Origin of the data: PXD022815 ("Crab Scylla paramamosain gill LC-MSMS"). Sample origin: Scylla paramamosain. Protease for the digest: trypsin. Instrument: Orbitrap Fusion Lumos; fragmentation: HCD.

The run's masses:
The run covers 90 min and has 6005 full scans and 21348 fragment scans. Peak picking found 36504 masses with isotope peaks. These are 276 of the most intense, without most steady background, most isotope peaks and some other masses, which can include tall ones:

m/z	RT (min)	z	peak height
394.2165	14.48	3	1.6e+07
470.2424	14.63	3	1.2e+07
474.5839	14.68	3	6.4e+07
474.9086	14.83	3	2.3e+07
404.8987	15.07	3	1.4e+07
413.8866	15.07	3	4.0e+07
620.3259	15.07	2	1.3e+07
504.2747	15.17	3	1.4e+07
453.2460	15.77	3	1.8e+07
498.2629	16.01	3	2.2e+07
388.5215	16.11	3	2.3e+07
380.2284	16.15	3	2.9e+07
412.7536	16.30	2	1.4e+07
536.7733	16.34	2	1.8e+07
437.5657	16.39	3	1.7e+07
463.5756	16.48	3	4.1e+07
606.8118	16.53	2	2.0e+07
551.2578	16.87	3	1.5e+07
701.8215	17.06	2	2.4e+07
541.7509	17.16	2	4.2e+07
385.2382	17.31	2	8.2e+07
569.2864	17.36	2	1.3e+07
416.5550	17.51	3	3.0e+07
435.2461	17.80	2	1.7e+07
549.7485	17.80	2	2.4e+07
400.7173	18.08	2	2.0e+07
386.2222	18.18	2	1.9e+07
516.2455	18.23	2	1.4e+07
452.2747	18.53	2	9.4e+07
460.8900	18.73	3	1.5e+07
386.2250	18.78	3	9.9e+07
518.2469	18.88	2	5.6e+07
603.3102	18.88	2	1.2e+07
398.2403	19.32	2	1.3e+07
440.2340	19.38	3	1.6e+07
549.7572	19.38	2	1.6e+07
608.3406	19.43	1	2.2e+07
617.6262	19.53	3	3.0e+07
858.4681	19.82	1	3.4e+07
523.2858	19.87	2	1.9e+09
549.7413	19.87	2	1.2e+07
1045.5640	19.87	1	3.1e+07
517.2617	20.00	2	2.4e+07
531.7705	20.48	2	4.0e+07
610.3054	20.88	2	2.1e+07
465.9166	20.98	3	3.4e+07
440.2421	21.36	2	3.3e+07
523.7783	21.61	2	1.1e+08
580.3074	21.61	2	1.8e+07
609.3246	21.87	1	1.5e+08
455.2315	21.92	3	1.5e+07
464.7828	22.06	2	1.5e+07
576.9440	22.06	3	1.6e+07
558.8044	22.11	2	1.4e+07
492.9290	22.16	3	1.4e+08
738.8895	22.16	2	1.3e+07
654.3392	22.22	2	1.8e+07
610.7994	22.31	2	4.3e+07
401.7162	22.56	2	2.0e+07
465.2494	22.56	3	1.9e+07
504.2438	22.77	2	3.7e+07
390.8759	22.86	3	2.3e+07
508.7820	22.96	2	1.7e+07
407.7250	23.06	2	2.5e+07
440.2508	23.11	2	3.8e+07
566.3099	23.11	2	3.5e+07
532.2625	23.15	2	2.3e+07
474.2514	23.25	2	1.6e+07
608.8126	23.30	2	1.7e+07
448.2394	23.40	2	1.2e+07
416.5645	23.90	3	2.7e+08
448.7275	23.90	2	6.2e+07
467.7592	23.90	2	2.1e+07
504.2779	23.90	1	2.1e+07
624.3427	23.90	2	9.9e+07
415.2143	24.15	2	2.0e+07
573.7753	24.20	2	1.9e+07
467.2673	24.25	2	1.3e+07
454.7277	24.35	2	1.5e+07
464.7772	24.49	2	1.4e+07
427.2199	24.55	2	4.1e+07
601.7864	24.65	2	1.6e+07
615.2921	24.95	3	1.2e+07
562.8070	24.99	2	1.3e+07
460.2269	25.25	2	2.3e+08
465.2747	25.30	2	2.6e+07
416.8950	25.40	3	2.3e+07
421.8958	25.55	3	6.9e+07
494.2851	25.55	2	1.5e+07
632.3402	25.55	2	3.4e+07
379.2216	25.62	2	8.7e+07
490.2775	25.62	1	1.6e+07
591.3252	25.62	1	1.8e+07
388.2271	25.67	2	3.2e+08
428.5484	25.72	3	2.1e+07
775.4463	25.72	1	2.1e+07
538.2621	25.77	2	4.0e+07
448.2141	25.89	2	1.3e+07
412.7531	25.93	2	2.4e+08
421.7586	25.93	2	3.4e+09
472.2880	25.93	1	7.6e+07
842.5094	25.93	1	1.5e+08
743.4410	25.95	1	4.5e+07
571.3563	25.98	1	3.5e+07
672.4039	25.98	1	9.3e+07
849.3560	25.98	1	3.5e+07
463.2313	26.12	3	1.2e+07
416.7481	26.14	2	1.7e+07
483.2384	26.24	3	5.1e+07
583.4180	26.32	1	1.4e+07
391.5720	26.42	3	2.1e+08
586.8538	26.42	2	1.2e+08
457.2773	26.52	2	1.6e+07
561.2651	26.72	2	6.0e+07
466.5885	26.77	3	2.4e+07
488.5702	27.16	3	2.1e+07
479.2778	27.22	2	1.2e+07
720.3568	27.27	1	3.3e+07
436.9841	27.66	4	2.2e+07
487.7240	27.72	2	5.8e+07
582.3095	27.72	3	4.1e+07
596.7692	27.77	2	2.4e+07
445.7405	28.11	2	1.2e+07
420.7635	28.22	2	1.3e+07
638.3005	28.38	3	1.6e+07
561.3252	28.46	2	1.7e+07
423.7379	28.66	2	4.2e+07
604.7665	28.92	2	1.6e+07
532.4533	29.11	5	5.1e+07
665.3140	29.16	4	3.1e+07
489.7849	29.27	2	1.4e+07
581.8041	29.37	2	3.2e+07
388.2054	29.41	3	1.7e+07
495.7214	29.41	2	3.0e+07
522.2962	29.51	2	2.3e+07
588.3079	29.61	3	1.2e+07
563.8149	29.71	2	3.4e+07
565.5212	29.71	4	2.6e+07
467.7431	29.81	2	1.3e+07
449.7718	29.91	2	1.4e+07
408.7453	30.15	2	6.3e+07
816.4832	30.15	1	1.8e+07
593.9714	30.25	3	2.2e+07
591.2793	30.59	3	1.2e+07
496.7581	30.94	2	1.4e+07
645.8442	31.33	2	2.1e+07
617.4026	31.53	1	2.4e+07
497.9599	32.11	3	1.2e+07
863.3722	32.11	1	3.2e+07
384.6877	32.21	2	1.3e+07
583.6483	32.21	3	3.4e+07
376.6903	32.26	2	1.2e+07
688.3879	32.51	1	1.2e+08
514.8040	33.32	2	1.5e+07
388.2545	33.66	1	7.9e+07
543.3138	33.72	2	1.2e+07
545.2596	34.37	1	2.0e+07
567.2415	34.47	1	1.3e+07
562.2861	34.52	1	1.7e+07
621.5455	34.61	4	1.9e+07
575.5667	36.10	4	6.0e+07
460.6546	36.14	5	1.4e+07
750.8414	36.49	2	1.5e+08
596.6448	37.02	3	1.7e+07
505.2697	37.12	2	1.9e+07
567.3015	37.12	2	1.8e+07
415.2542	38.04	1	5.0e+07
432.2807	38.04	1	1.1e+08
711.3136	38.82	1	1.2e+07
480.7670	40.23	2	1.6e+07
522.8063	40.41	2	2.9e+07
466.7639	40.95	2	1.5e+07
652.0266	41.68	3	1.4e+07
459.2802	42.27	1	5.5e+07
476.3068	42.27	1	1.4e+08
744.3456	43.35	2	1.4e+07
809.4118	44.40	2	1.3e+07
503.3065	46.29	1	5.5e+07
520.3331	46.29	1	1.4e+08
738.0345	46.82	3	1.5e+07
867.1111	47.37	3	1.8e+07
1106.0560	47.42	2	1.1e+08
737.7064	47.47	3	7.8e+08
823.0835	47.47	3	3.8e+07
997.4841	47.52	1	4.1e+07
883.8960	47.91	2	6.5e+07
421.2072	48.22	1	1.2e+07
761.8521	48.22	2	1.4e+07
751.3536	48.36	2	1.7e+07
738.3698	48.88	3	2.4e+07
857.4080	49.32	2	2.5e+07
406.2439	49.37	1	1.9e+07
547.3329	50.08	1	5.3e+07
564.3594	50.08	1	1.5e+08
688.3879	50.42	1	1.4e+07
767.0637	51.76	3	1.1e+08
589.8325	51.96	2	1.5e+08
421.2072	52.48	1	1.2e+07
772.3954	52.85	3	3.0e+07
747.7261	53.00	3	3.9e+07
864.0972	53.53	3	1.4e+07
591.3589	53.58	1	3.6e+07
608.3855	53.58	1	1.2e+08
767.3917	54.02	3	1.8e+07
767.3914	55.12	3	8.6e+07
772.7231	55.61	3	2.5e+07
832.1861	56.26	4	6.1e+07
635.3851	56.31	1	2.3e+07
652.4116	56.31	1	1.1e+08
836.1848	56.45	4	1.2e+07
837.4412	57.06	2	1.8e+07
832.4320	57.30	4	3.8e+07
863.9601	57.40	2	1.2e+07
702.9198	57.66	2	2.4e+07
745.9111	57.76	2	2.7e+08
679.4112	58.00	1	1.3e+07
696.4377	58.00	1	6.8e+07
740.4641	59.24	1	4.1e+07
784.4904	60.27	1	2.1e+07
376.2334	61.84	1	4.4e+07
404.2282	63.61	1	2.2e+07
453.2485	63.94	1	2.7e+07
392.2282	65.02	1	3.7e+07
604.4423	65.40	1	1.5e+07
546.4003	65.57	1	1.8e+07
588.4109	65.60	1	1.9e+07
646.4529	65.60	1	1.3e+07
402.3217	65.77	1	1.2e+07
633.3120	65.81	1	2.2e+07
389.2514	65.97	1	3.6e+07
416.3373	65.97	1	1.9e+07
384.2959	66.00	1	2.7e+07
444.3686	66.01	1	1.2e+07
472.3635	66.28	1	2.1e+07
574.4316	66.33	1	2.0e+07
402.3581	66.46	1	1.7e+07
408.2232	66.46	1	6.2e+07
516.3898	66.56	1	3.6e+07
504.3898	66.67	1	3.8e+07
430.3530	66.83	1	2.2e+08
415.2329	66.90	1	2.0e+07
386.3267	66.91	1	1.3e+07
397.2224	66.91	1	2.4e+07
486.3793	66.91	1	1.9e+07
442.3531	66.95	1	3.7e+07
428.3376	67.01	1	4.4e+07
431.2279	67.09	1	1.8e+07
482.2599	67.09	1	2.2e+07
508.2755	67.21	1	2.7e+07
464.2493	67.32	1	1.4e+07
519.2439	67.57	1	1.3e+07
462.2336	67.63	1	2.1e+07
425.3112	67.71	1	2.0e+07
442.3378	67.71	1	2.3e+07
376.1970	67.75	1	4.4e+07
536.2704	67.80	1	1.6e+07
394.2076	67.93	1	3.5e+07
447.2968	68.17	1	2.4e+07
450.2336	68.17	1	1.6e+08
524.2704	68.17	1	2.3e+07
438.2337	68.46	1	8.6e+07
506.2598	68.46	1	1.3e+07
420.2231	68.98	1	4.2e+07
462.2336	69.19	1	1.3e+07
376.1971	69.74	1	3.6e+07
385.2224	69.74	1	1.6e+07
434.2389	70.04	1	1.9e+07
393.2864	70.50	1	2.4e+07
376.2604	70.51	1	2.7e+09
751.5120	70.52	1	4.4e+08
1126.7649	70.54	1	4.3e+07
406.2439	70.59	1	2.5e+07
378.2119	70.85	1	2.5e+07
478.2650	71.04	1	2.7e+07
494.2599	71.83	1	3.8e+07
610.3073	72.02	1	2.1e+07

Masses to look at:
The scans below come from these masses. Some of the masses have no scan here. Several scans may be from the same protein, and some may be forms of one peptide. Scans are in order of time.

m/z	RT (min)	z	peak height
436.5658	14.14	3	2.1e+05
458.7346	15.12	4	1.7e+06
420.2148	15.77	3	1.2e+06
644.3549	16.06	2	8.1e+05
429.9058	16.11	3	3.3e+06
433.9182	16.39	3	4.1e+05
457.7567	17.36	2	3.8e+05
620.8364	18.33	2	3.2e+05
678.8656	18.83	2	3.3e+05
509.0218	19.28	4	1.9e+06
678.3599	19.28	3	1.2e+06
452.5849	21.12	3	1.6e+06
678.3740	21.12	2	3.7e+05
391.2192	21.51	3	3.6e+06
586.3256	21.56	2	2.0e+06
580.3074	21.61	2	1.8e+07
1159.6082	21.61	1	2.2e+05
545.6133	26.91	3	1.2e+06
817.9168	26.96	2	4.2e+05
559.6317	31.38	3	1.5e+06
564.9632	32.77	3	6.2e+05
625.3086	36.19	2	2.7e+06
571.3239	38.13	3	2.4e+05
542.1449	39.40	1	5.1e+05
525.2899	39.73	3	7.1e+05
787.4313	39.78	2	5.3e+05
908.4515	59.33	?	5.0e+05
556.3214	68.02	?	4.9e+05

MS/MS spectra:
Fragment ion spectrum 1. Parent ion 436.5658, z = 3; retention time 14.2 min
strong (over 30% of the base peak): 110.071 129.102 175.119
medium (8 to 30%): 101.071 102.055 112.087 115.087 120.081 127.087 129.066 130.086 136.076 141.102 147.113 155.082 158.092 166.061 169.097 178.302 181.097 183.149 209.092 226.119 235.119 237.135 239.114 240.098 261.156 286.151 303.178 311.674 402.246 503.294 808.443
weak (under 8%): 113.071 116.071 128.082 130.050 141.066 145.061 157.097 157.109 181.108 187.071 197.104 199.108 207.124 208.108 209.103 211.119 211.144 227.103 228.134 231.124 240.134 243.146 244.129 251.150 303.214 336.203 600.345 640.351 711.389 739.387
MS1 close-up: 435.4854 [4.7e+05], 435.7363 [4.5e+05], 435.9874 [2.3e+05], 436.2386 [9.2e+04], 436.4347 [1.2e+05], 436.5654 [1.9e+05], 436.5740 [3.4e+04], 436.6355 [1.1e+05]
Proposed sequence: SGVQQPAHTVAGR
Confidence: 99%
Protein: Vinculin (O3P69_016354, A0AAW0TDW0)
Matched peaks: 101.071 (Imm-Q) | 110.071 (Imm-H) | 112.087 (Imm-R-NH3) | 145.061 (b2) | 157.109 (y1-H2O) | 158.092 (y1-NH3) | 175.119 (y1) | 226.119 (b3-H2O) | 228.134 (internal VAG) | 243.146 (y5-H2O²⁺) | 244.129 (b3) | 286.151 (y3-NH3) | 303.178 (y3) | 311.674 (y6-H2O²⁺) | 402.246 (y4) | 503.294 (y5) | 640.351 (y6) | 711.389 (y7) | 808.443 (y8)

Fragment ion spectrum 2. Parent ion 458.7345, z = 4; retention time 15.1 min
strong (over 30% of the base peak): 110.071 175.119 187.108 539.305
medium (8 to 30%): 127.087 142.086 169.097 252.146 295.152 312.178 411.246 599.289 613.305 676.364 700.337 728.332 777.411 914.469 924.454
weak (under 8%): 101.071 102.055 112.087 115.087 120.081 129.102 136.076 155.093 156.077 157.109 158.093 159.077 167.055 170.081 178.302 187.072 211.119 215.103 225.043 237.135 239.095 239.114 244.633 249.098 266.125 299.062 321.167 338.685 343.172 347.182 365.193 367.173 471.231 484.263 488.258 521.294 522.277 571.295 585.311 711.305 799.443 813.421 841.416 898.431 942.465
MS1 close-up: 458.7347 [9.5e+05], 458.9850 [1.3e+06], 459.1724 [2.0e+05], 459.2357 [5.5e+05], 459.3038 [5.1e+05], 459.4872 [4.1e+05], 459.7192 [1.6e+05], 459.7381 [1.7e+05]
Proposed sequence: DVDARQQELTHQVHR
Confidence: 99%
Protein: Vinculin (O3P69_016354, A0AAW0TDW0)
Matched peaks: 101.071 (Imm-Q) | 102.055 (Imm-E) | 110.071 (Imm-H) | 112.087 (Imm-R-NH3) | 157.109 (y1-H2O) | 158.093 (y1-NH3) | 159.077 (internal DA-CO) | 175.119 (y1) | 187.072 (internal DA) | 187.108 (a2) | 211.119 (internal TH-CO) | 215.103 (b2) | 237.135 (internal VH) | 239.114 (internal TH) | 266.125 (internal HQ) | 295.152 (y2-NH3) | 312.178 (y2) | 338.685 (y5²⁺) | 343.172 (internal DAR) | 365.193 (internal HQV) | 367.173 (internal THQ) | 411.246 (y3) | 471.231 (internal DARQ) | 484.263 (internal ARQQ) | 521.294 (y4-H2O) | 522.277 (y4-NH3) | 539.305 (y4) | 676.364 (y5) | 777.411 (y6)

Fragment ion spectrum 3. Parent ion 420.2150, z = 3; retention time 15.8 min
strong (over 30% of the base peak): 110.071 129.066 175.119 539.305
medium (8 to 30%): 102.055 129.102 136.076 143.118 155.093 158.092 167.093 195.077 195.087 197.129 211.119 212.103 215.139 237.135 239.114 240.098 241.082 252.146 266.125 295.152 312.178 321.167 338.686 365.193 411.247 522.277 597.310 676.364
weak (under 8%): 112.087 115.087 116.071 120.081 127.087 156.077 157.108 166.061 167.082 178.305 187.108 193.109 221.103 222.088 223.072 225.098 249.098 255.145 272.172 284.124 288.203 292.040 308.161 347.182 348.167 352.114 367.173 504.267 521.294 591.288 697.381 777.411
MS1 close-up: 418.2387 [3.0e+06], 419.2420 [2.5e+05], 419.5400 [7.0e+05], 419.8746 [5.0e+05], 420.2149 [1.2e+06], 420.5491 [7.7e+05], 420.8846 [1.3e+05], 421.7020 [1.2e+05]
Against scan 2, the neutral mass is about 573.29 Da lighter. The peaks in common include scan 2's y1, y2, y3, y4, y5, y5²⁺ and y6.
Proposed sequence: (pyro)-QQELTHQVHR
Confidence: 99%
Protein: Vinculin (O3P69_016354, A0AAW0TDW0)
Matched peaks: 102.055 (Imm-E) | 110.071 (Imm-H) | 112.087 (Imm-R-NH3) | 157.108 (y1-H2O) | 158.092 (y1-NH3) | 175.119 (y1) | 197.129 (internal LT-H2O) | 211.119 (internal TH-CO) | 212.103 (a2) | 215.139 (internal LT) | 221.103 (internal TH-H2O) | 222.088 (b2-H2O) | 223.072 (b2-NH3) | 237.135 (internal VH) | 239.114 (internal TH) | 240.098 (b2) | 266.125 (internal HQ) | 295.152 (y2-NH3) | 312.178 (y2) | 338.686 (y5²⁺) | 352.114 (b3-NH3) | 365.193 (internal HQV) | 367.173 (internal THQ) | 411.247 (y3) | 521.294 (y4-H2O) | 522.277 (y4-NH3) | 539.305 (y4) | 676.364 (y5) | 777.411 (y6)

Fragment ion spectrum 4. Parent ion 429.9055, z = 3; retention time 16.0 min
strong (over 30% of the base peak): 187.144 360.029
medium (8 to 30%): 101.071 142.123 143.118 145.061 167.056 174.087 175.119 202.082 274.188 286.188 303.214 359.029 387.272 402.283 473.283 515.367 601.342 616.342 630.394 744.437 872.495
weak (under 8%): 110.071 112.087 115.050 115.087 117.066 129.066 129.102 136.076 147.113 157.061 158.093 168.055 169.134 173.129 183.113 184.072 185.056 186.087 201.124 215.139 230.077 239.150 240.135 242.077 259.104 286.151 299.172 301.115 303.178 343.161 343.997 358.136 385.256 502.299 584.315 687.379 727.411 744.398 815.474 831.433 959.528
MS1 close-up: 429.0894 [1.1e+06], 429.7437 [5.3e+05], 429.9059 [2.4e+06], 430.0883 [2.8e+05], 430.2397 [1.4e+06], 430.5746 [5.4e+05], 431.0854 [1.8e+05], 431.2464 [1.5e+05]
Proposed sequence: TLNSGANDIVRK
Confidence: 99%
Protein: Cryptocyanin (O3P69_003807, A0AAW0UFM7)
Matched peaks: 112.087 (Imm-R-NH3) | 129.102 (y1-H2O) | 147.113 (y1) | 187.144 (a2) | 215.139 (b2) | 259.104 (internal NSG) | 286.188 (y2-NH3) | 301.115 (internal AND) | 303.214 (y2) | 343.161 (internal NDI) | 358.136 (internal GAND) | 385.256 (y3-NH3) | 402.283 (y3) | 515.367 (y4) | 630.394 (y5) | 727.411 (y6-NH3) | 744.437 (y6) | 815.474 (y7) | 872.495 (y8) | 959.528 (y9)

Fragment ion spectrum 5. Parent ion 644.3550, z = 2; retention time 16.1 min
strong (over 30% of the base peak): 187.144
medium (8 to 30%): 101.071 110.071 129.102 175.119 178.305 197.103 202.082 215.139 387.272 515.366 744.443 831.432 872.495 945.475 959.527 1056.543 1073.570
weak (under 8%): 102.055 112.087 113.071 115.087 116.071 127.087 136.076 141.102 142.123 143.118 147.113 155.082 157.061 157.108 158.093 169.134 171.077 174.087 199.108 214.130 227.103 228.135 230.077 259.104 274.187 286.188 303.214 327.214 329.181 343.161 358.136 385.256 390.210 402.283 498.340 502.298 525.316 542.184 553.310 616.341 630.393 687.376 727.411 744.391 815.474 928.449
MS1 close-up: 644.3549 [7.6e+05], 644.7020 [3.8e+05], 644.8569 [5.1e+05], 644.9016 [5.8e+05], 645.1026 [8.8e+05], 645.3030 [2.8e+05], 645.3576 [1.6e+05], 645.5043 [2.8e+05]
The same neutral mass as scan 4, in a different charge state and at about the same time. Shared peaks include that scan's y2, y3, y4, y5, y6, y7, y8 and y9.
Proposed sequence: TLNSGANDIVRK
Confidence: 99%
Protein: Cryptocyanin (O3P69_003807, A0AAW0UFM7)
Matched peaks: 112.087 (Imm-R-NH3) | 129.102 (y1-H2O) | 147.113 (y1) | 174.087 (internal NS-CO) | 187.144 (a2) | 202.082 (internal NS) | 215.139 (b2) | 228.135 (internal LN) | 230.077 (internal ND) | 259.104 (internal NSG) | 286.188 (y2-NH3) | 303.214 (y2) | 329.181 (b3) | 343.161 (internal NDI) | 358.136 (internal GAND) | 385.256 (y3-NH3) | 402.283 (y3) | 498.340 (y4-NH3) | 515.366 (y4) | 630.393 (y5) | 727.411 (y6-NH3) | 744.443 (y6) | 815.474 (y7) | 872.495 (y8) | 959.527 (y9) | 1056.543 (y10-NH3) | 1073.570 (y10)

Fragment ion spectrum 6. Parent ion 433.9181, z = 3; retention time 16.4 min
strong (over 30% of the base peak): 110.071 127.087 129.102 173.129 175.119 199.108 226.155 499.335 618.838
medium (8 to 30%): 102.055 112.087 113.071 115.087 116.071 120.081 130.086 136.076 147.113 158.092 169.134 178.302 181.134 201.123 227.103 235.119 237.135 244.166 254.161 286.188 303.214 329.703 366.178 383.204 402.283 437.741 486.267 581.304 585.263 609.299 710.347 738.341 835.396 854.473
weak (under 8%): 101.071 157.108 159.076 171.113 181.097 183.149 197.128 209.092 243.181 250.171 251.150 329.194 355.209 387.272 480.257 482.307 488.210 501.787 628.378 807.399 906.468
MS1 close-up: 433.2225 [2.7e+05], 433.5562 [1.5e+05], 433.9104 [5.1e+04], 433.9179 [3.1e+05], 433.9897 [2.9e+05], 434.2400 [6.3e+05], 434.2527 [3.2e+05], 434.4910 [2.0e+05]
Proposed sequence: SLPTDRDVIRK
Confidence: 70%
Protein: Vinculin (O3P69_016354, A0AAW0TDW0), if the peptide is right
Matched peaks: 112.087 (Imm-R-NH3) | 129.102 (y1-H2O) | 130.086 (y1-NH3) | 147.113 (y1) | 173.129 (a2) | 201.123 (b2) | 286.188 (y2-NH3) | 303.214 (y2) | 501.787 (y8²⁺)

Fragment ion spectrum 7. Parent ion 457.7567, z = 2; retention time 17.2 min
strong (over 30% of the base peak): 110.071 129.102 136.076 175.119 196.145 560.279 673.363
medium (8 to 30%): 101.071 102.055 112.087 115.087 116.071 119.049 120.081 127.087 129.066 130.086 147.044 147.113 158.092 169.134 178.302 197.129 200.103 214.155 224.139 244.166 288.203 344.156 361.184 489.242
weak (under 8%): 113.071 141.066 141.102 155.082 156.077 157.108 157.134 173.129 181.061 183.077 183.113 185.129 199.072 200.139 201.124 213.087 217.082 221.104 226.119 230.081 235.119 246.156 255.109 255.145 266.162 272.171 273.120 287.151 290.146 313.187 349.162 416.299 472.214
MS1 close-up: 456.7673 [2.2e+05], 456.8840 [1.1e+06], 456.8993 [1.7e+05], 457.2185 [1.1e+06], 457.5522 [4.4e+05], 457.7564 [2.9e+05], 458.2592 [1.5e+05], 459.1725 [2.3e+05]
Proposed sequence: QILAQADR
Confidence: 98%
Protein: Vinculin (O3P69_016354, A0AAW0TDW0)
Matched peaks: 101.071 (a1) | 112.087 (Imm-R-NH3) | 157.108 (y1-H2O) | 158.092 (y1-NH3) | 175.119 (y1) | 214.155 (a2) | 224.139 (b2-H2O) | 273.120 (y2-NH3) | 290.146 (y2) | 313.187 (internal LAQ) | 344.156 (y3-NH3) | 361.184 (y3) | 472.214 (y4-NH3) | 489.242 (y4) | 560.279 (y5) | 673.363 (y6)

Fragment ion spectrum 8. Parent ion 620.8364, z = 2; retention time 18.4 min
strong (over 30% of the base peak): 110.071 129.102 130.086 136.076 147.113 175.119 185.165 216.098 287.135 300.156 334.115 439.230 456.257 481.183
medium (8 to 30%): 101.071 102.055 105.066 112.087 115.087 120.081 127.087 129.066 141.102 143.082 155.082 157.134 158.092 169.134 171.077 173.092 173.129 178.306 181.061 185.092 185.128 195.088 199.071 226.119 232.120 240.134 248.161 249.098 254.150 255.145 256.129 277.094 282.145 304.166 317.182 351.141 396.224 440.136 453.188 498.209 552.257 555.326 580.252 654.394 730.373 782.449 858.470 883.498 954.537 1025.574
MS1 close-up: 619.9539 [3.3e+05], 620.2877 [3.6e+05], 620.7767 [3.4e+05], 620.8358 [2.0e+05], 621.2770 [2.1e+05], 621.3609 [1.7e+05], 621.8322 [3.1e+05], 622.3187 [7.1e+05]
Proposed sequence: SQAATQVVPPSR
Confidence: 99%
Protein: Nucleoprotein TPR (O3P69_002003, A0AAW0V4E7)
Matched peaks: 101.071 (Imm-Q) | 112.087 (Imm-R-NH3) | 158.092 (y1-NH3) | 175.119 (y1) | 199.071 (b2-NH3) | 216.098 (b2) | 282.145 (internal PPS) | 287.135 (b3) | 439.230 (y4-NH3) | 456.257 (y4) | 555.326 (y5) | 654.394 (y6) | 782.449 (y7) | 883.498 (y8) | 954.537 (y9) | 1025.574 (y10)

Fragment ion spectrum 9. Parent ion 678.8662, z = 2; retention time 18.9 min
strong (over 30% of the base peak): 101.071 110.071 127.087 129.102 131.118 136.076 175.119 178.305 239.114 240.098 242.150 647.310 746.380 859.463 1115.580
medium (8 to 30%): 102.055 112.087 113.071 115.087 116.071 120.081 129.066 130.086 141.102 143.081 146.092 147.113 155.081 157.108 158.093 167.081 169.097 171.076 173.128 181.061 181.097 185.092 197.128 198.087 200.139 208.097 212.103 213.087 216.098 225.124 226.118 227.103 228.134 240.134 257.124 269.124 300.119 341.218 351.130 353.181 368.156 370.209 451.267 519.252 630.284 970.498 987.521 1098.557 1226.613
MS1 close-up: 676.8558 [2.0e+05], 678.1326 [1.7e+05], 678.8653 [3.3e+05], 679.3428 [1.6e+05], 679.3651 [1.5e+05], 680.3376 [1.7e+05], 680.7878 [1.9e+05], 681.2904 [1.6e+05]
Proposed sequence: LQQQLVQSQER
Confidence: 99%
Protein: Nucleoprotein TPR (O3P69_002003, A0AAW0V4E7)
Matched peaks: 101.071 (Imm-Q) | 102.055 (Imm-E) | 112.087 (Imm-R-NH3) | 157.108 (y1-H2O) | 158.093 (y1-NH3) | 175.119 (y1) | 225.124 (b2-NH3) | 242.150 (b2) | 341.218 (internal QLV) | 353.181 (b3-NH3) | 370.209 (b3) | 519.252 (y4) | 630.284 (y5-NH3) | 647.310 (y5) | 746.380 (y6) | 859.463 (y7) | 970.498 (y8-NH3) | 987.521 (y8) | 1098.557 (y9-NH3) | 1115.580 (y9) | 1226.613 (y10-NH3)

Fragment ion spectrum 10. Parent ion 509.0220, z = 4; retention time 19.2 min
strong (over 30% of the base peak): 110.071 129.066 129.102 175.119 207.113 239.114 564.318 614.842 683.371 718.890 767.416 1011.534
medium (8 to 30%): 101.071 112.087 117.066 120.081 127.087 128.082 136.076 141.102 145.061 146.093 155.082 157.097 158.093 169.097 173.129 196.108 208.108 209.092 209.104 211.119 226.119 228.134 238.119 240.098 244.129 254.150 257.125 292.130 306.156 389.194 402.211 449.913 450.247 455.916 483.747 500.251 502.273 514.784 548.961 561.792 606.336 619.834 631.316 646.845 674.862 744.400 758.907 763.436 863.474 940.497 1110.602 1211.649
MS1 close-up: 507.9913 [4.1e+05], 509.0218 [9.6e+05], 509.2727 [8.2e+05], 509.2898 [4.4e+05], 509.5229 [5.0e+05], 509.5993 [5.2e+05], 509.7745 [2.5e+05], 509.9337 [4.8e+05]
Relative to scan 1, the neutral mass is about 725.38 Da heavier. Recurring here: that scan's b2, b3 and y1.
Proposed sequence: SGVQQPAHTVAGRLEQAQR
Confidence: 99%
Protein: Vinculin (O3P69_016354, A0AAW0TDW0)
Matched peaks: 101.071 (Imm-Q) | 110.071 (Imm-H) | 112.087 (Imm-R-NH3) | 117.066 (a2) | 129.066 (internal AG) | 129.102 (internal GV-CO) | 141.102 (internal PA-CO) | 145.061 (b2) | 157.097 (internal GV) | 158.093 (y1-NH3) | 169.097 (internal PA) | 175.119 (y1) | 209.104 (internal AH) | 211.119 (internal HT-CO) | 226.119 (b3-H2O) | 228.134 (internal VQ) | 239.114 (internal HT) | 244.129 (b3) | 257.125 (internal QQ) | 306.156 (internal PAH) | 455.916 (y12³⁺) | 500.251 (b5) | 502.273 (y4) | 514.784 (y9²⁺) | 564.318 (y10²⁺) | 614.842 (y11²⁺) | 631.316 (y5) | 674.862 (y12-NH3²⁺) | 683.371 (y12²⁺) | 718.890 (y13²⁺) | 744.400 (y6) | 758.907 (y14-NH3²⁺) | 767.416 (y14²⁺) | 940.497 (y8-NH3) | 1011.534 (y9-NH3) | 1110.602 (y10-NH3) | 1211.649 (y11-NH3)

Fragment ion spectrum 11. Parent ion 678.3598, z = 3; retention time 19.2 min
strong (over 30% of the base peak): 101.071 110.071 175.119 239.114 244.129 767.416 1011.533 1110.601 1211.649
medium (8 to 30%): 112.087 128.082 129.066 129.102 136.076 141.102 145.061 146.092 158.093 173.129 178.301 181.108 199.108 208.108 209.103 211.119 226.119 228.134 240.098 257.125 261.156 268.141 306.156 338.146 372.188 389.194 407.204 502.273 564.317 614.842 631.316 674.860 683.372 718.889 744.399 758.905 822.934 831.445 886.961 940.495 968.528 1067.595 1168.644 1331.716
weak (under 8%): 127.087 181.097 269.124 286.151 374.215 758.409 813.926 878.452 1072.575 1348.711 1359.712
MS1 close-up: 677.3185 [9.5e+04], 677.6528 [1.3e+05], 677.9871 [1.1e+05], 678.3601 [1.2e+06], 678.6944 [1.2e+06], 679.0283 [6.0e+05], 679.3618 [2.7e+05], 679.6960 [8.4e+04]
The same neutral mass as scan 10, in a different charge state and at about the same time. Recurring here: that scan's y4, y5, y6, y10²⁺, y11²⁺, y12²⁺, y13²⁺ and y14²⁺.
Proposed sequence: SGVQQPAHTVAGRLEQAQR
Confidence: 99%
Protein: Vinculin (O3P69_016354, A0AAW0TDW0)
Matched peaks: 101.071 (Imm-Q) | 110.071 (Imm-H) | 112.087 (Imm-R-NH3) | 129.066 (internal AG) | 145.061 (b2) | 158.093 (y1-NH3) | 175.119 (y1) | 181.108 (internal AH-CO) | 209.103 (internal AH) | 211.119 (internal HT-CO) | 226.119 (b3-H2O) | 228.134 (internal VQ) | 239.114 (internal HT) | 244.129 (b3) | 257.125 (internal QQ) | 286.151 (y2-NH3) | 306.156 (internal PAH) | 372.188 (b4) | 374.215 (y3) | 407.204 (internal PAHT) | 502.273 (y4) | 564.317 (y10²⁺) | 614.842 (y11²⁺) | 631.316 (y5) | 674.860 (y12-NH3²⁺) | 683.372 (y12²⁺) | 718.889 (y13²⁺) | 744.399 (y6) | 758.409 (y14-H2O²⁺) | 758.905 (y14-NH3²⁺) | 767.416 (y14²⁺) | 822.934 (y15-NH3²⁺) | 831.445 (y15²⁺) | 886.961 (y16-NH3²⁺) | 940.495 (y8-NH3) | 1011.533 (y9-NH3) | 1110.601 (y10-NH3) | 1211.649 (y11-NH3) | 1348.711 (y12-NH3)

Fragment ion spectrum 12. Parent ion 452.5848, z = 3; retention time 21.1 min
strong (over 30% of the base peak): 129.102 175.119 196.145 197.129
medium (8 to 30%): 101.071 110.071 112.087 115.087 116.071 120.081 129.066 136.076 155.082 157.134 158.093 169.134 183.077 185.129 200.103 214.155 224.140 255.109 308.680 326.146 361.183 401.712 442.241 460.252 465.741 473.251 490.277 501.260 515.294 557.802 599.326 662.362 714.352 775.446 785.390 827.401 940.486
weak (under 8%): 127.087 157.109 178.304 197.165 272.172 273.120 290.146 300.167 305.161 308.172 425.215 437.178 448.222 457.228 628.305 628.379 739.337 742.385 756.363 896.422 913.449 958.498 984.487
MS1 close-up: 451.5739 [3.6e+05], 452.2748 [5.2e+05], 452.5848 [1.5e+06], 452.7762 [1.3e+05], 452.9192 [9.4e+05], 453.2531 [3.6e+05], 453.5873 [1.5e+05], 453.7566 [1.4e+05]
Compared with scan 7, the neutral mass is about 441.23 Da heavier. Shared peaks include scan 7's y1, y2 and y3.
Proposed sequence: QILAQADRVADR
Confidence: 99%
Protein: Vinculin (O3P69_016354, A0AAW0TDW0)
Matched peaks: 101.071 (a1) | 112.087 (Imm-R-NH3) | 157.109 (y1-H2O) | 157.134 (internal LA-CO) | 158.093 (y1-NH3) | 175.119 (y1) | 185.129 (internal LA) | 200.103 (internal AQ) | 214.155 (a2) | 224.140 (b2-H2O) | 273.120 (y2-NH3) | 290.146 (y2) | 300.167 (y5-NH3²⁺) | 308.680 (y5²⁺) | 361.183 (y3) | 401.712 (y7²⁺) | 442.241 (y4-H2O) | 457.228 (y8-NH3²⁺) | 460.252 (y4) | 465.741 (y8²⁺) | 501.260 (y9²⁺) | 557.802 (y10²⁺) | 599.326 (y5-NH3) | 714.352 (y6-NH3) | 785.390 (y7-NH3) | 913.449 (y8-NH3) | 984.487 (y9-NH3)

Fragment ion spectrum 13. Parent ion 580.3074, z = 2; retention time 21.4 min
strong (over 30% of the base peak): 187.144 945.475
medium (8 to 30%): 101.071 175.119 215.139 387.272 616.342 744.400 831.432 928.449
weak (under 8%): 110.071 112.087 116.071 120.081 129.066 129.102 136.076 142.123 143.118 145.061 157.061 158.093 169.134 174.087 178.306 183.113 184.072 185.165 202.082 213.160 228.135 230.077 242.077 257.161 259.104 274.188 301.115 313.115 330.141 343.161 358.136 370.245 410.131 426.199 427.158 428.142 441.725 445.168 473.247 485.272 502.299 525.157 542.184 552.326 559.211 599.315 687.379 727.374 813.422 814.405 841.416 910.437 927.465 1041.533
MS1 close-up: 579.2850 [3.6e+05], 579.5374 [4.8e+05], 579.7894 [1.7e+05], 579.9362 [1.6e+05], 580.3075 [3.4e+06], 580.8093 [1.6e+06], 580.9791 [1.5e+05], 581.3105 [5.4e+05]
Against scan 4, this peptide measures about 128.09 Da lighter. Recurring here: that scan's b2. Shifted by that mass: scan 4's y2 to 175.119 (y1 here), y3 to 274.188 (y2 here), y4 to 387.272 (y3 here), y5 to 502.299 (y4 here), y6 to 616.342 (y5 here).
Proposed sequence: TLNSGANDIVR
Confidence: 99%
Protein: Cryptocyanin (O3P69_003807, A0AAW0UFM7)
Matched peaks: 101.071 (internal GA-CO) | 112.087 (Imm-R-NH3) | 129.066 (internal GA) | 145.061 (internal SG) | 158.093 (y1-NH3) | 174.087 (internal NS-CO) | 175.119 (y1) | 184.072 (internal NS-H2O) | 185.165 (internal IV-CO) | 187.144 (a2) | 202.082 (internal NS) | 213.160 (internal IV) | 215.139 (b2) | 228.135 (internal LN) | 230.077 (internal ND) | 257.161 (y2-NH3) | 259.104 (internal NSG) | 274.188 (y2) | 301.115 (internal AND) | 330.141 (internal NSGA) | 343.161 (internal NDI) | 358.136 (internal GAND) | 370.245 (y3-NH3) | 387.272 (y3) | 485.272 (y4-NH3) | 502.299 (y4) | 599.315 (y5-NH3) | 616.342 (y5) | 687.379 (y6) | 727.374 (y7-NH3) | 744.400 (y7) | 813.422 (y8-H2O) | 814.405 (y8-NH3) | 831.432 (y8) | 927.465 (y9-H2O) | 928.449 (y9-NH3) | 945.475 (y9) | 1041.533 (y10-NH3)

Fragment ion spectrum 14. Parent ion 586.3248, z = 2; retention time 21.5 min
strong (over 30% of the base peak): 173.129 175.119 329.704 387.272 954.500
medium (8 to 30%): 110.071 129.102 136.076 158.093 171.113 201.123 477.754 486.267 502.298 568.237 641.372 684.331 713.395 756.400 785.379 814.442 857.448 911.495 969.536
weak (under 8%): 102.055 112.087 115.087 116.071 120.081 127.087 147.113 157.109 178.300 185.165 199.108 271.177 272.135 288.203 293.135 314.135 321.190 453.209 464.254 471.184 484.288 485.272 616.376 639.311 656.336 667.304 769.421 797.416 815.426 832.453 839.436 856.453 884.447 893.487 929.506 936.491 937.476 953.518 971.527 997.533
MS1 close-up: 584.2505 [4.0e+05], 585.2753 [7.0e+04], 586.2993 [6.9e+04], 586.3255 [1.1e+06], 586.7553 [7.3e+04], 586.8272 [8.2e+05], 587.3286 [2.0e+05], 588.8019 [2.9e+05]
Proposed sequence: SLPTDRDVIR
Confidence: 99%
Protein: Vinculin (O3P69_016354, A0AAW0TDW0)
Matched peaks: 112.087 (Imm-R-NH3) | 157.109 (y1-H2O) | 158.093 (y1-NH3) | 171.113 (internal PT-CO) | 173.129 (a2) | 175.119 (y1) | 199.108 (internal PT) | 201.123 (b2) | 271.177 (y2-NH3) | 272.135 (internal DR) | 288.203 (y2) | 314.135 (internal PTD) | 321.190 (y5-NH3²⁺) | 329.704 (y5²⁺) | 387.272 (y3) | 477.754 (y8-NH3²⁺) | 484.288 (y4-H2O) | 485.272 (y4-NH3) | 486.267 (y8²⁺) | 502.298 (y4) | 641.372 (y5-NH3) | 684.331 (internal PTDRDV) | 756.400 (y6-NH3) | 785.379 (b7) | 856.453 (a8) | 857.448 (y7-NH3) | 884.447 (b8) | 953.518 (y8-H2O) | 954.500 (y8-NH3) | 969.536 (a9) | 971.527 (y8) | 997.533 (b9)

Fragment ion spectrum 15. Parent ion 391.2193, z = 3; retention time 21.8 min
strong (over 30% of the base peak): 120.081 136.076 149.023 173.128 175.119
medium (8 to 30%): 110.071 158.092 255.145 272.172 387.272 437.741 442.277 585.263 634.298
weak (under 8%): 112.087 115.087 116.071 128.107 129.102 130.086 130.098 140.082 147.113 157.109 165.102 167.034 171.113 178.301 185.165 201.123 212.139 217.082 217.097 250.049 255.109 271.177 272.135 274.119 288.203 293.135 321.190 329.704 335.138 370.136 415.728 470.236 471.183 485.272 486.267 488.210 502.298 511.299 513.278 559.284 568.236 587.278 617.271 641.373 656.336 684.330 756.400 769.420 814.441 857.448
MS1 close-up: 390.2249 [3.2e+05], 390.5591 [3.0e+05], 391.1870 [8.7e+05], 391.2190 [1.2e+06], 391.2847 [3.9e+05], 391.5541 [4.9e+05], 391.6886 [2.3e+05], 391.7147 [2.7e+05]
Same neutral mass as scan 14, at another charge and at about the same time. Shared peaks include that scan's b2, y1, y2, y3, y4, y5²⁺ and y8²⁺.
Proposed sequence: SLPTDRDVIR
Confidence: 99%
Protein: Vinculin (O3P69_016354, A0AAW0TDW0)
Matched peaks: 112.087 (Imm-R-NH3) | 157.109 (y1-H2O) | 158.092 (y1-NH3) | 173.128 (a2) | 175.119 (y1) | 201.123 (b2) | 271.177 (y2-NH3) | 288.203 (y2) | 321.190 (y5-NH3²⁺) | 329.704 (y5²⁺) | 387.272 (y3) | 437.741 (y7²⁺) | 470.236 (internal PTDR) | 485.272 (y4-NH3) | 486.267 (y8²⁺) | 488.210 (internal TDRD) | 502.298 (y4) | 585.263 (internal PTDRD) | 641.373 (y5-NH3) | 684.330 (internal PTDRDV) | 756.400 (y6-NH3) | 857.448 (y7-NH3)

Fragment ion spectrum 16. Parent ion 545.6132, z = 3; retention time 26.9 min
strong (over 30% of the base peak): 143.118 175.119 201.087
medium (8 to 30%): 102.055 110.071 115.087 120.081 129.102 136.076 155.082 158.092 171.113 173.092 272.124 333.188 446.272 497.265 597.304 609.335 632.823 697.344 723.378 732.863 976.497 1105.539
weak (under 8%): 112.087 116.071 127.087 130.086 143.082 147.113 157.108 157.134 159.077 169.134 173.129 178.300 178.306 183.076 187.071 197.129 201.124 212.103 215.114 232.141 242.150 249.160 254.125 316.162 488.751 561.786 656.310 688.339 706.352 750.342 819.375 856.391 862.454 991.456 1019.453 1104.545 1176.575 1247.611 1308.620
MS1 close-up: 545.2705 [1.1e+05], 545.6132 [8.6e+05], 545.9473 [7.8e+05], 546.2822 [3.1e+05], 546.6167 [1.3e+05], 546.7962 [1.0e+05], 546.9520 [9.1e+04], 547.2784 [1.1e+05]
Proposed sequence: GIAEAAENRNYLTGR
Confidence: 99%
Protein: Vinculin (O3P69_016354, A0AAW0TDW0)
Matched peaks: 102.055 (Imm-E) | 112.087 (Imm-R-NH3) | 115.087 (internal AA-CO) | 136.076 (Imm-Y) | 143.082 (internal AA) | 143.118 (a2) | 157.108 (y1-H2O) | 158.092 (y1-NH3) | 159.077 (internal TG) | 171.113 (b2) | 173.092 (internal AE-CO) | 175.119 (y1) | 183.076 (internal AE-H2O) | 201.087 (internal AE) | 215.114 (y2-NH3) | 232.141 (y2) | 242.150 (b3) | 272.124 (internal AEA) | 316.162 (y3-NH3) | 333.188 (y3) | 446.272 (y4) | 488.751 (y8-NH3²⁺) | 497.265 (y8²⁺) | 561.786 (y9²⁺) | 597.304 (y10²⁺) | 609.335 (y5) | 632.823 (y11²⁺) | 688.339 (y12-H2O²⁺) | 697.344 (y12²⁺) | 706.352 (y6-NH3) | 723.378 (y6) | 732.863 (y13²⁺) | 862.454 (y7-NH3) | 976.497 (y8-NH3) | 1104.545 (y9-H2O) | 1105.539 (y9-NH3) | 1176.575 (y10-NH3) | 1247.611 (y11-NH3)

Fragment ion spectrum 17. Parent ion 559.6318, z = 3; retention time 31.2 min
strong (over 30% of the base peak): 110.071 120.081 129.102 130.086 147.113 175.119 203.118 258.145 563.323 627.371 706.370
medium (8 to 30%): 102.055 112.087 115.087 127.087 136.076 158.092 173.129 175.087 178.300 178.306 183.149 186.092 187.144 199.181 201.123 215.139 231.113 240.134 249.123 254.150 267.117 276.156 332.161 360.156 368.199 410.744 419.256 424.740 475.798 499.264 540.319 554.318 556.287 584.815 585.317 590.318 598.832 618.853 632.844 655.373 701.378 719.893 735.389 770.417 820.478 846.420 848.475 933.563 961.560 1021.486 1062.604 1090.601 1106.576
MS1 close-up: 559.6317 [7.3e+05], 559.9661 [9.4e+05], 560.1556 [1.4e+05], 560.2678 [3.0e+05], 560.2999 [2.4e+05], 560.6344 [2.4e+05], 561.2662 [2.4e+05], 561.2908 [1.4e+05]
Proposed sequence: M(ox)FEPLRDRNLLEK
Confidence: 90%
Protein: Cryptocyanin (O3P69_003807, A0AAW0UFM7)
Matched peaks: 102.055 (Imm-E) | 112.087 (Imm-R-NH3) | 120.081 (Imm-F) | 129.102 (y1-H2O) | 130.086 (y1-NH3) | 147.113 (y1) | 231.113 (b2-CH4SO) | 258.145 (y2-H2O) | 267.117 (a2) | 276.156 (y2) | 360.156 (b3-CH4SO) | 499.264 (internal DRNL) | 618.853 (y10-NH3²⁺) | 627.371 (y10²⁺) | 701.378 (b11²⁺)

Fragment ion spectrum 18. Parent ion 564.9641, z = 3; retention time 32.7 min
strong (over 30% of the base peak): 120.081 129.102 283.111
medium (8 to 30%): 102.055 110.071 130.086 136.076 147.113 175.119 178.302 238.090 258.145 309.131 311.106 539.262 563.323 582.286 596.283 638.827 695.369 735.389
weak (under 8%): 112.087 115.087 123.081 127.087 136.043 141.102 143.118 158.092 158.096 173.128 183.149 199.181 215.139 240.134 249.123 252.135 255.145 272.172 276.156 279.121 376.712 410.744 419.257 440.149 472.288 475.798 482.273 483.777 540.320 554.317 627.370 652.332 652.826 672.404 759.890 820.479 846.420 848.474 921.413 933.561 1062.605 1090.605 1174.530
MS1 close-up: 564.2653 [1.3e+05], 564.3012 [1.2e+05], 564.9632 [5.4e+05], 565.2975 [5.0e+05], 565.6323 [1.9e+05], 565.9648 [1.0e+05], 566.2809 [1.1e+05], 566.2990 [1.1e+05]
Relative to scan 17, the neutral mass is about 16.00 Da heavier. Shared peaks include that scan's y1, y2 and y10²⁺.
Proposed sequence: M(diox)FEPLRDRNLLEK
Confidence: 85%
Protein: Cryptocyanin (O3P69_003807, A0AAW0UFM7)
Matched peaks: 102.055 (Imm-E) | 112.087 (Imm-R-NH3) | 120.081 (Imm-F) | 129.102 (y1-H2O) | 130.086 (y1-NH3) | 136.043 (a1) | 147.113 (y1) | 258.145 (y2-H2O) | 276.156 (y2) | 283.111 (a2) | 311.106 (b2) | 440.149 (b3) | 482.273 (internal PLRD) | 539.262 (b8²⁺) | 596.283 (b9²⁺) | 627.370 (y10²⁺) | 652.826 (b10²⁺) | 921.413 (b7) | 1174.530 (b9-NH3)

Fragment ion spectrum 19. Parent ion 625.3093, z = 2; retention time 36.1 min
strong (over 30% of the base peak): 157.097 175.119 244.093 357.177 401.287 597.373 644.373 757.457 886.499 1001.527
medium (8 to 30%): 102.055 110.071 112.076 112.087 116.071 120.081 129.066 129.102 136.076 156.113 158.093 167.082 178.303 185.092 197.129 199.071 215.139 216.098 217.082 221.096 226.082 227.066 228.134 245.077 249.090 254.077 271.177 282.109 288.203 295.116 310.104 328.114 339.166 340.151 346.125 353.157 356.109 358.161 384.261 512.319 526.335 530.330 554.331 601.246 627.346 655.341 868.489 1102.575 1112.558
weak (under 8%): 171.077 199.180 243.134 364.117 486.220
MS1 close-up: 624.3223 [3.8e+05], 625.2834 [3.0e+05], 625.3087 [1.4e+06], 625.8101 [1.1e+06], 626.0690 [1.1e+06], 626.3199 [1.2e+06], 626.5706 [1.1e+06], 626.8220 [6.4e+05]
Proposed sequence: M(ox)TDEINEIIR
Confidence: 99%
Protein: Vinculin (O3P69_016354, A0AAW0TDW0)
Matched peaks: 102.055 (Imm-E) | 112.087 (Imm-R-NH3) | 158.093 (y1-NH3) | 175.119 (y1) | 185.092 (b2-CH4SO) | 199.071 (internal TD-H2O) | 215.139 (internal EI-CO) | 216.098 (internal NE-CO) | 217.082 (internal TD) | 221.096 (a2) | 226.082 (internal NE-H2O) | 227.066 (internal DE-H2O) | 228.134 (internal IN) | 243.134 (internal EI) | 244.093 (internal NE) | 245.077 (internal DE) | 249.090 (b2) | 271.177 (y2-NH3) | 288.203 (y2) | 328.114 (internal TDE-H2O) | 339.166 (internal EIN-H2O) | 340.151 (internal DEI-H2O) | 346.125 (internal TDE) | 357.177 (internal EIN) | 358.161 (internal DEI) | 364.117 (b3) | 384.261 (y3-NH3) | 401.287 (y3) | 486.220 (internal EINE) | 512.319 (y4-H2O) | 530.330 (y4) | 627.346 (y5-NH3) | 644.373 (y5) | 757.457 (y6) | 868.489 (y7-H2O) | 886.499 (y7) | 1001.527 (y8) | 1102.575 (y9)

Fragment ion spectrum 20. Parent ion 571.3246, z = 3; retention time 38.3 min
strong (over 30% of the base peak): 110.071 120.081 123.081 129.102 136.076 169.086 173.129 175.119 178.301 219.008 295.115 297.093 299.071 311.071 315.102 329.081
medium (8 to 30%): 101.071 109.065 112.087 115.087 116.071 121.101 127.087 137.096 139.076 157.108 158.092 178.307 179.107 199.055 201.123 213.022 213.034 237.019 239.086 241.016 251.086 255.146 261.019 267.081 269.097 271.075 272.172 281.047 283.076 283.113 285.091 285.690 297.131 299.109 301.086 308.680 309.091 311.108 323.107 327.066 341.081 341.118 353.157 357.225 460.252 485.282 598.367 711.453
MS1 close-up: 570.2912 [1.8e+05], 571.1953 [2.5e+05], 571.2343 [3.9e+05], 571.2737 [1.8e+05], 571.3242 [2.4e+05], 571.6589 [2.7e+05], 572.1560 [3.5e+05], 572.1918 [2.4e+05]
Compared with scan 12, this peptide measures about 356.22 Da heavier. The peaks in common include that scan's y1, y4 and y5²⁺.
Proposed sequence: SLRQILAQADRVADR
Confidence: 99%
Protein: Vinculin (O3P69_016354, A0AAW0TDW0)
Matched peaks: 101.071 (Imm-Q) | 112.087 (Imm-R-NH3) | 157.108 (y1-H2O) | 158.092 (y1-NH3) | 173.129 (a2) | 175.119 (y1) | 201.123 (b2) | 308.680 (y5²⁺) | 357.225 (b3) | 460.252 (y4) | 485.282 (b4) | 598.367 (b5) | 711.453 (b6)

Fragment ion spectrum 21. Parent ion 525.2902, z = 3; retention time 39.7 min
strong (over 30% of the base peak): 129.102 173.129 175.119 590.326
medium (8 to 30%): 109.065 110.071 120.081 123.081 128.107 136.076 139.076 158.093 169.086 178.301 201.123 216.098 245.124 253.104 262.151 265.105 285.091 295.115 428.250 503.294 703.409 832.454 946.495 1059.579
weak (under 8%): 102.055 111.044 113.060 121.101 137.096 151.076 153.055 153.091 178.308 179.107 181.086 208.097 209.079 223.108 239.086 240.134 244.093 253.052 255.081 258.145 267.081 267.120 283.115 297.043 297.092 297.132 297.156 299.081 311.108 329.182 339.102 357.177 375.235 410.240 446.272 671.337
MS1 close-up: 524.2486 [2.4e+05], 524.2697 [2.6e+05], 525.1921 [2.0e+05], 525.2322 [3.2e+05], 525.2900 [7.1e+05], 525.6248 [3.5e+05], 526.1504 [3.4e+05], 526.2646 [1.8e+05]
Proposed sequence: SIGEKLNELSGAISR
Confidence: 99%
Protein: Vinculin (O3P69_016354, A0AAW0TDW0)
Matched peaks: 102.055 (Imm-E) | 158.093 (y1-NH3) | 173.129 (a2) | 175.119 (y1) | 201.123 (b2) | 216.098 (internal SGA) | 240.134 (b3-H2O) | 244.093 (internal NE) | 245.124 (y2-NH3) | 258.145 (b3) | 262.151 (y2) | 329.182 (internal LSGA) | 357.177 (internal LNE) | 375.235 (y3) | 428.250 (internal IGEK) | 446.272 (y4) | 503.294 (y5) | 590.326 (y6) | 703.409 (y7) | 832.454 (y8) | 946.495 (y9) | 1059.579 (y10)

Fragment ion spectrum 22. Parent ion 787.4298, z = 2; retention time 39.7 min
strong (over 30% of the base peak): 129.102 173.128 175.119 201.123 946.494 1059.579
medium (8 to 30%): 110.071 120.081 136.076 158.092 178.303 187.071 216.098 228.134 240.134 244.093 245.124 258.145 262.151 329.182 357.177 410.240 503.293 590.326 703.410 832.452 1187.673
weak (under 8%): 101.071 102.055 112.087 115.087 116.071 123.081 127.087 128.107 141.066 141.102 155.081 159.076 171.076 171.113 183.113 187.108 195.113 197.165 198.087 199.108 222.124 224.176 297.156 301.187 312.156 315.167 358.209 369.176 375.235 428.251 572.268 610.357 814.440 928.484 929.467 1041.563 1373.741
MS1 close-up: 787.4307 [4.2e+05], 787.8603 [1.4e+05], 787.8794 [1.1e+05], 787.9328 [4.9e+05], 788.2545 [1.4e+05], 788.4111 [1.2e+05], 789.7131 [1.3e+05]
The same neutral mass as scan 21, at another charge and at about the same time. The peaks in common include that scan's y2, y3, y5, y6, y7, y8, y9 and y10.
Proposed sequence: SIGEKLNELSGAISR
Confidence: 99%
Protein: Vinculin (O3P69_016354, A0AAW0TDW0)
Matched peaks: 102.055 (Imm-E) | 112.087 (Imm-R-NH3) | 158.092 (y1-NH3) | 159.076 (internal GE-CO) | 171.113 (internal IG) | 173.128 (a2) | 175.119 (y1) | 183.113 (b2-H2O) | 187.071 (internal GE) | 198.087 (internal SGA-H2O) | 201.123 (b2) | 216.098 (internal SGA) | 228.134 (internal LN) | 240.134 (b3-H2O) | 244.093 (internal NE) | 245.124 (y2-NH3) | 258.145 (b3) | 262.151 (y2) | 297.156 (internal GEK-H2O) | 315.167 (internal GEK) | 329.182 (internal LSGA) | 357.177 (internal LNE) | 358.209 (y3-NH3) | 369.176 (b4-H2O) | 375.235 (y3) | 428.251 (internal IGEK) | 503.293 (y5) | 590.326 (y6) | 610.357 (b6-H2O) | 703.410 (y7) | 814.440 (y8-H2O) | 832.452 (y8) | 928.484 (y9-H2O) | 929.467 (y9-NH3) | 946.494 (y9) | 1041.563 (y10-H2O) | 1059.579 (y10) | 1187.673 (y11) | 1373.741 (y13)

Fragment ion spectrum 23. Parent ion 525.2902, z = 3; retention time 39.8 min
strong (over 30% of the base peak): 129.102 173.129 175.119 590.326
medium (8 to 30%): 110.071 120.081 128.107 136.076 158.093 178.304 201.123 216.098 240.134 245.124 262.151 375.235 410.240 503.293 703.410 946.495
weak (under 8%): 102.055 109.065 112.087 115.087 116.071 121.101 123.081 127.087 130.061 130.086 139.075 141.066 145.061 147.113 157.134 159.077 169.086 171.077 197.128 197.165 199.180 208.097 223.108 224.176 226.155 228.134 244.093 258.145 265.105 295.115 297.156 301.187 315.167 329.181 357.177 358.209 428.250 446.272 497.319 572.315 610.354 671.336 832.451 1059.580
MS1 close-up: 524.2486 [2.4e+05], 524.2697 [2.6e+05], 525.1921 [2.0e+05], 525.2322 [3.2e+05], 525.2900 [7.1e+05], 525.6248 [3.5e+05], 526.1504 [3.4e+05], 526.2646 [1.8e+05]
Same precursor as scan 21 and at about the same time. Shared peaks include scan 21's y3, y4, y5, y6, y7, y8, y9 and y10.
Proposed sequence: SIGEKLNELSGAISR
Confidence: 99%
Protein: Vinculin (O3P69_016354, A0AAW0TDW0)
Matched peaks: 102.055 (Imm-E) | 112.087 (Imm-R-NH3) | 145.061 (internal SG) | 158.093 (y1-NH3) | 173.129 (a2) | 175.119 (y1) | 201.123 (b2) | 216.098 (internal SGA) | 228.134 (internal LN) | 240.134 (b3-H2O) | 244.093 (internal NE) | 245.124 (y2-NH3) | 258.145 (b3) | 262.151 (y2) | 297.156 (internal GEK-H2O) | 315.167 (internal GEK) | 329.181 (internal LSGA) | 357.177 (internal LNE) | 358.209 (y3-NH3) | 375.235 (y3) | 428.250 (internal IGEK) | 446.272 (y4) | 503.293 (y5) | 572.315 (y6-H2O) | 590.326 (y6) | 610.354 (b6-H2O) | 703.410 (y7) | 832.451 (y8) | 946.495 (y9) | 1059.580 (y10)

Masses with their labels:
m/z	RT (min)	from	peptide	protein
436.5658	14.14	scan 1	SGVQQPAHTVAGR	Vinculin (A0AAW0TDW0)
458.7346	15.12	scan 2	DVDARQQELTHQVHR	Vinculin (A0AAW0TDW0)
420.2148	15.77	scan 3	(pyro)-QQELTHQVHR	Vinculin (A0AAW0TDW0)
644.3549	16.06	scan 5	TLNSGANDIVRK	Cryptocyanin (A0AAW0UFM7)
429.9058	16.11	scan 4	TLNSGANDIVRK	Cryptocyanin (A0AAW0UFM7)
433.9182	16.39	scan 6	SLPTDRDVIRK (uncertain)	Vinculin (A0AAW0TDW0), if the peptide is right
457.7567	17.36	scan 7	QILAQADR	Vinculin (A0AAW0TDW0)
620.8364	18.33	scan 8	SQAATQVVPPSR	Nucleoprotein TPR (A0AAW0V4E7)
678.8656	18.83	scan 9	LQQQLVQSQER	Nucleoprotein TPR (A0AAW0V4E7)
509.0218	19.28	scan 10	SGVQQPAHTVAGRLEQAQR	Vinculin (A0AAW0TDW0)
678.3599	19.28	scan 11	SGVQQPAHTVAGRLEQAQR	Vinculin (A0AAW0TDW0)
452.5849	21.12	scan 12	QILAQADRVADR	Vinculin (A0AAW0TDW0)
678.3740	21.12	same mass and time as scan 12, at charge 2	QILAQADRVADR	Vinculin (A0AAW0TDW0)
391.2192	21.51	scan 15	SLPTDRDVIR	Vinculin (A0AAW0TDW0)
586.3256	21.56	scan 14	SLPTDRDVIR	Vinculin (A0AAW0TDW0)
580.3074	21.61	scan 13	TLNSGANDIVR	Cryptocyanin (A0AAW0UFM7)
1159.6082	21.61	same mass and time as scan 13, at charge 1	TLNSGANDIVR	Cryptocyanin (A0AAW0UFM7)
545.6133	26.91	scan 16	GIAEAAENRNYLTGR	Vinculin (A0AAW0TDW0)
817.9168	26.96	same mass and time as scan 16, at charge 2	GIAEAAENRNYLTGR	Vinculin (A0AAW0TDW0)
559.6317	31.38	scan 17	M(ox)FEPLRDRNLLEK	Cryptocyanin (A0AAW0UFM7)
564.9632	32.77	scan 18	M(diox)FEPLRDRNLLEK	Cryptocyanin (A0AAW0UFM7)
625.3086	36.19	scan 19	M(ox)TDEINEIIR	Vinculin (A0AAW0TDW0)
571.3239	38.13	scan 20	SLRQILAQADRVADR	Vinculin (A0AAW0TDW0)
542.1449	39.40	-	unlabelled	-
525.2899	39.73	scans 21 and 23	SIGEKLNELSGAISR	Vinculin (A0AAW0TDW0)
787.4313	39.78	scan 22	SIGEKLNELSGAISR	Vinculin (A0AAW0TDW0)
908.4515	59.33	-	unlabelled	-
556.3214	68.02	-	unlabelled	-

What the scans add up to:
- Scans 1, 2, 3, 7, 10, 11, 12, 14, 15, 16, 19, 20, 21, 22 and 23: 11 peptides of Vinculin (O3P69_016354, A0AAW0TDW0). These scans cover residues 173-187, 221-245, 297-321, 354-368 and 376-394 of its 1075 residues. Scan 6 may belong here too.
- Scans 4, 5, 13, 17 and 18: 3 peptides of Cryptocyanin (O3P69_003807, A0AAW0UFM7). These scans cover residues 61-73 and 553-564 of its 694 residues.
- Scans 8 and 9: 2 peptides of Nucleoprotein TPR (O3P69_002003, A0AAW0V4E7). These scans cover residues 1442-1452 and 1748-1759 of its 2530 residues.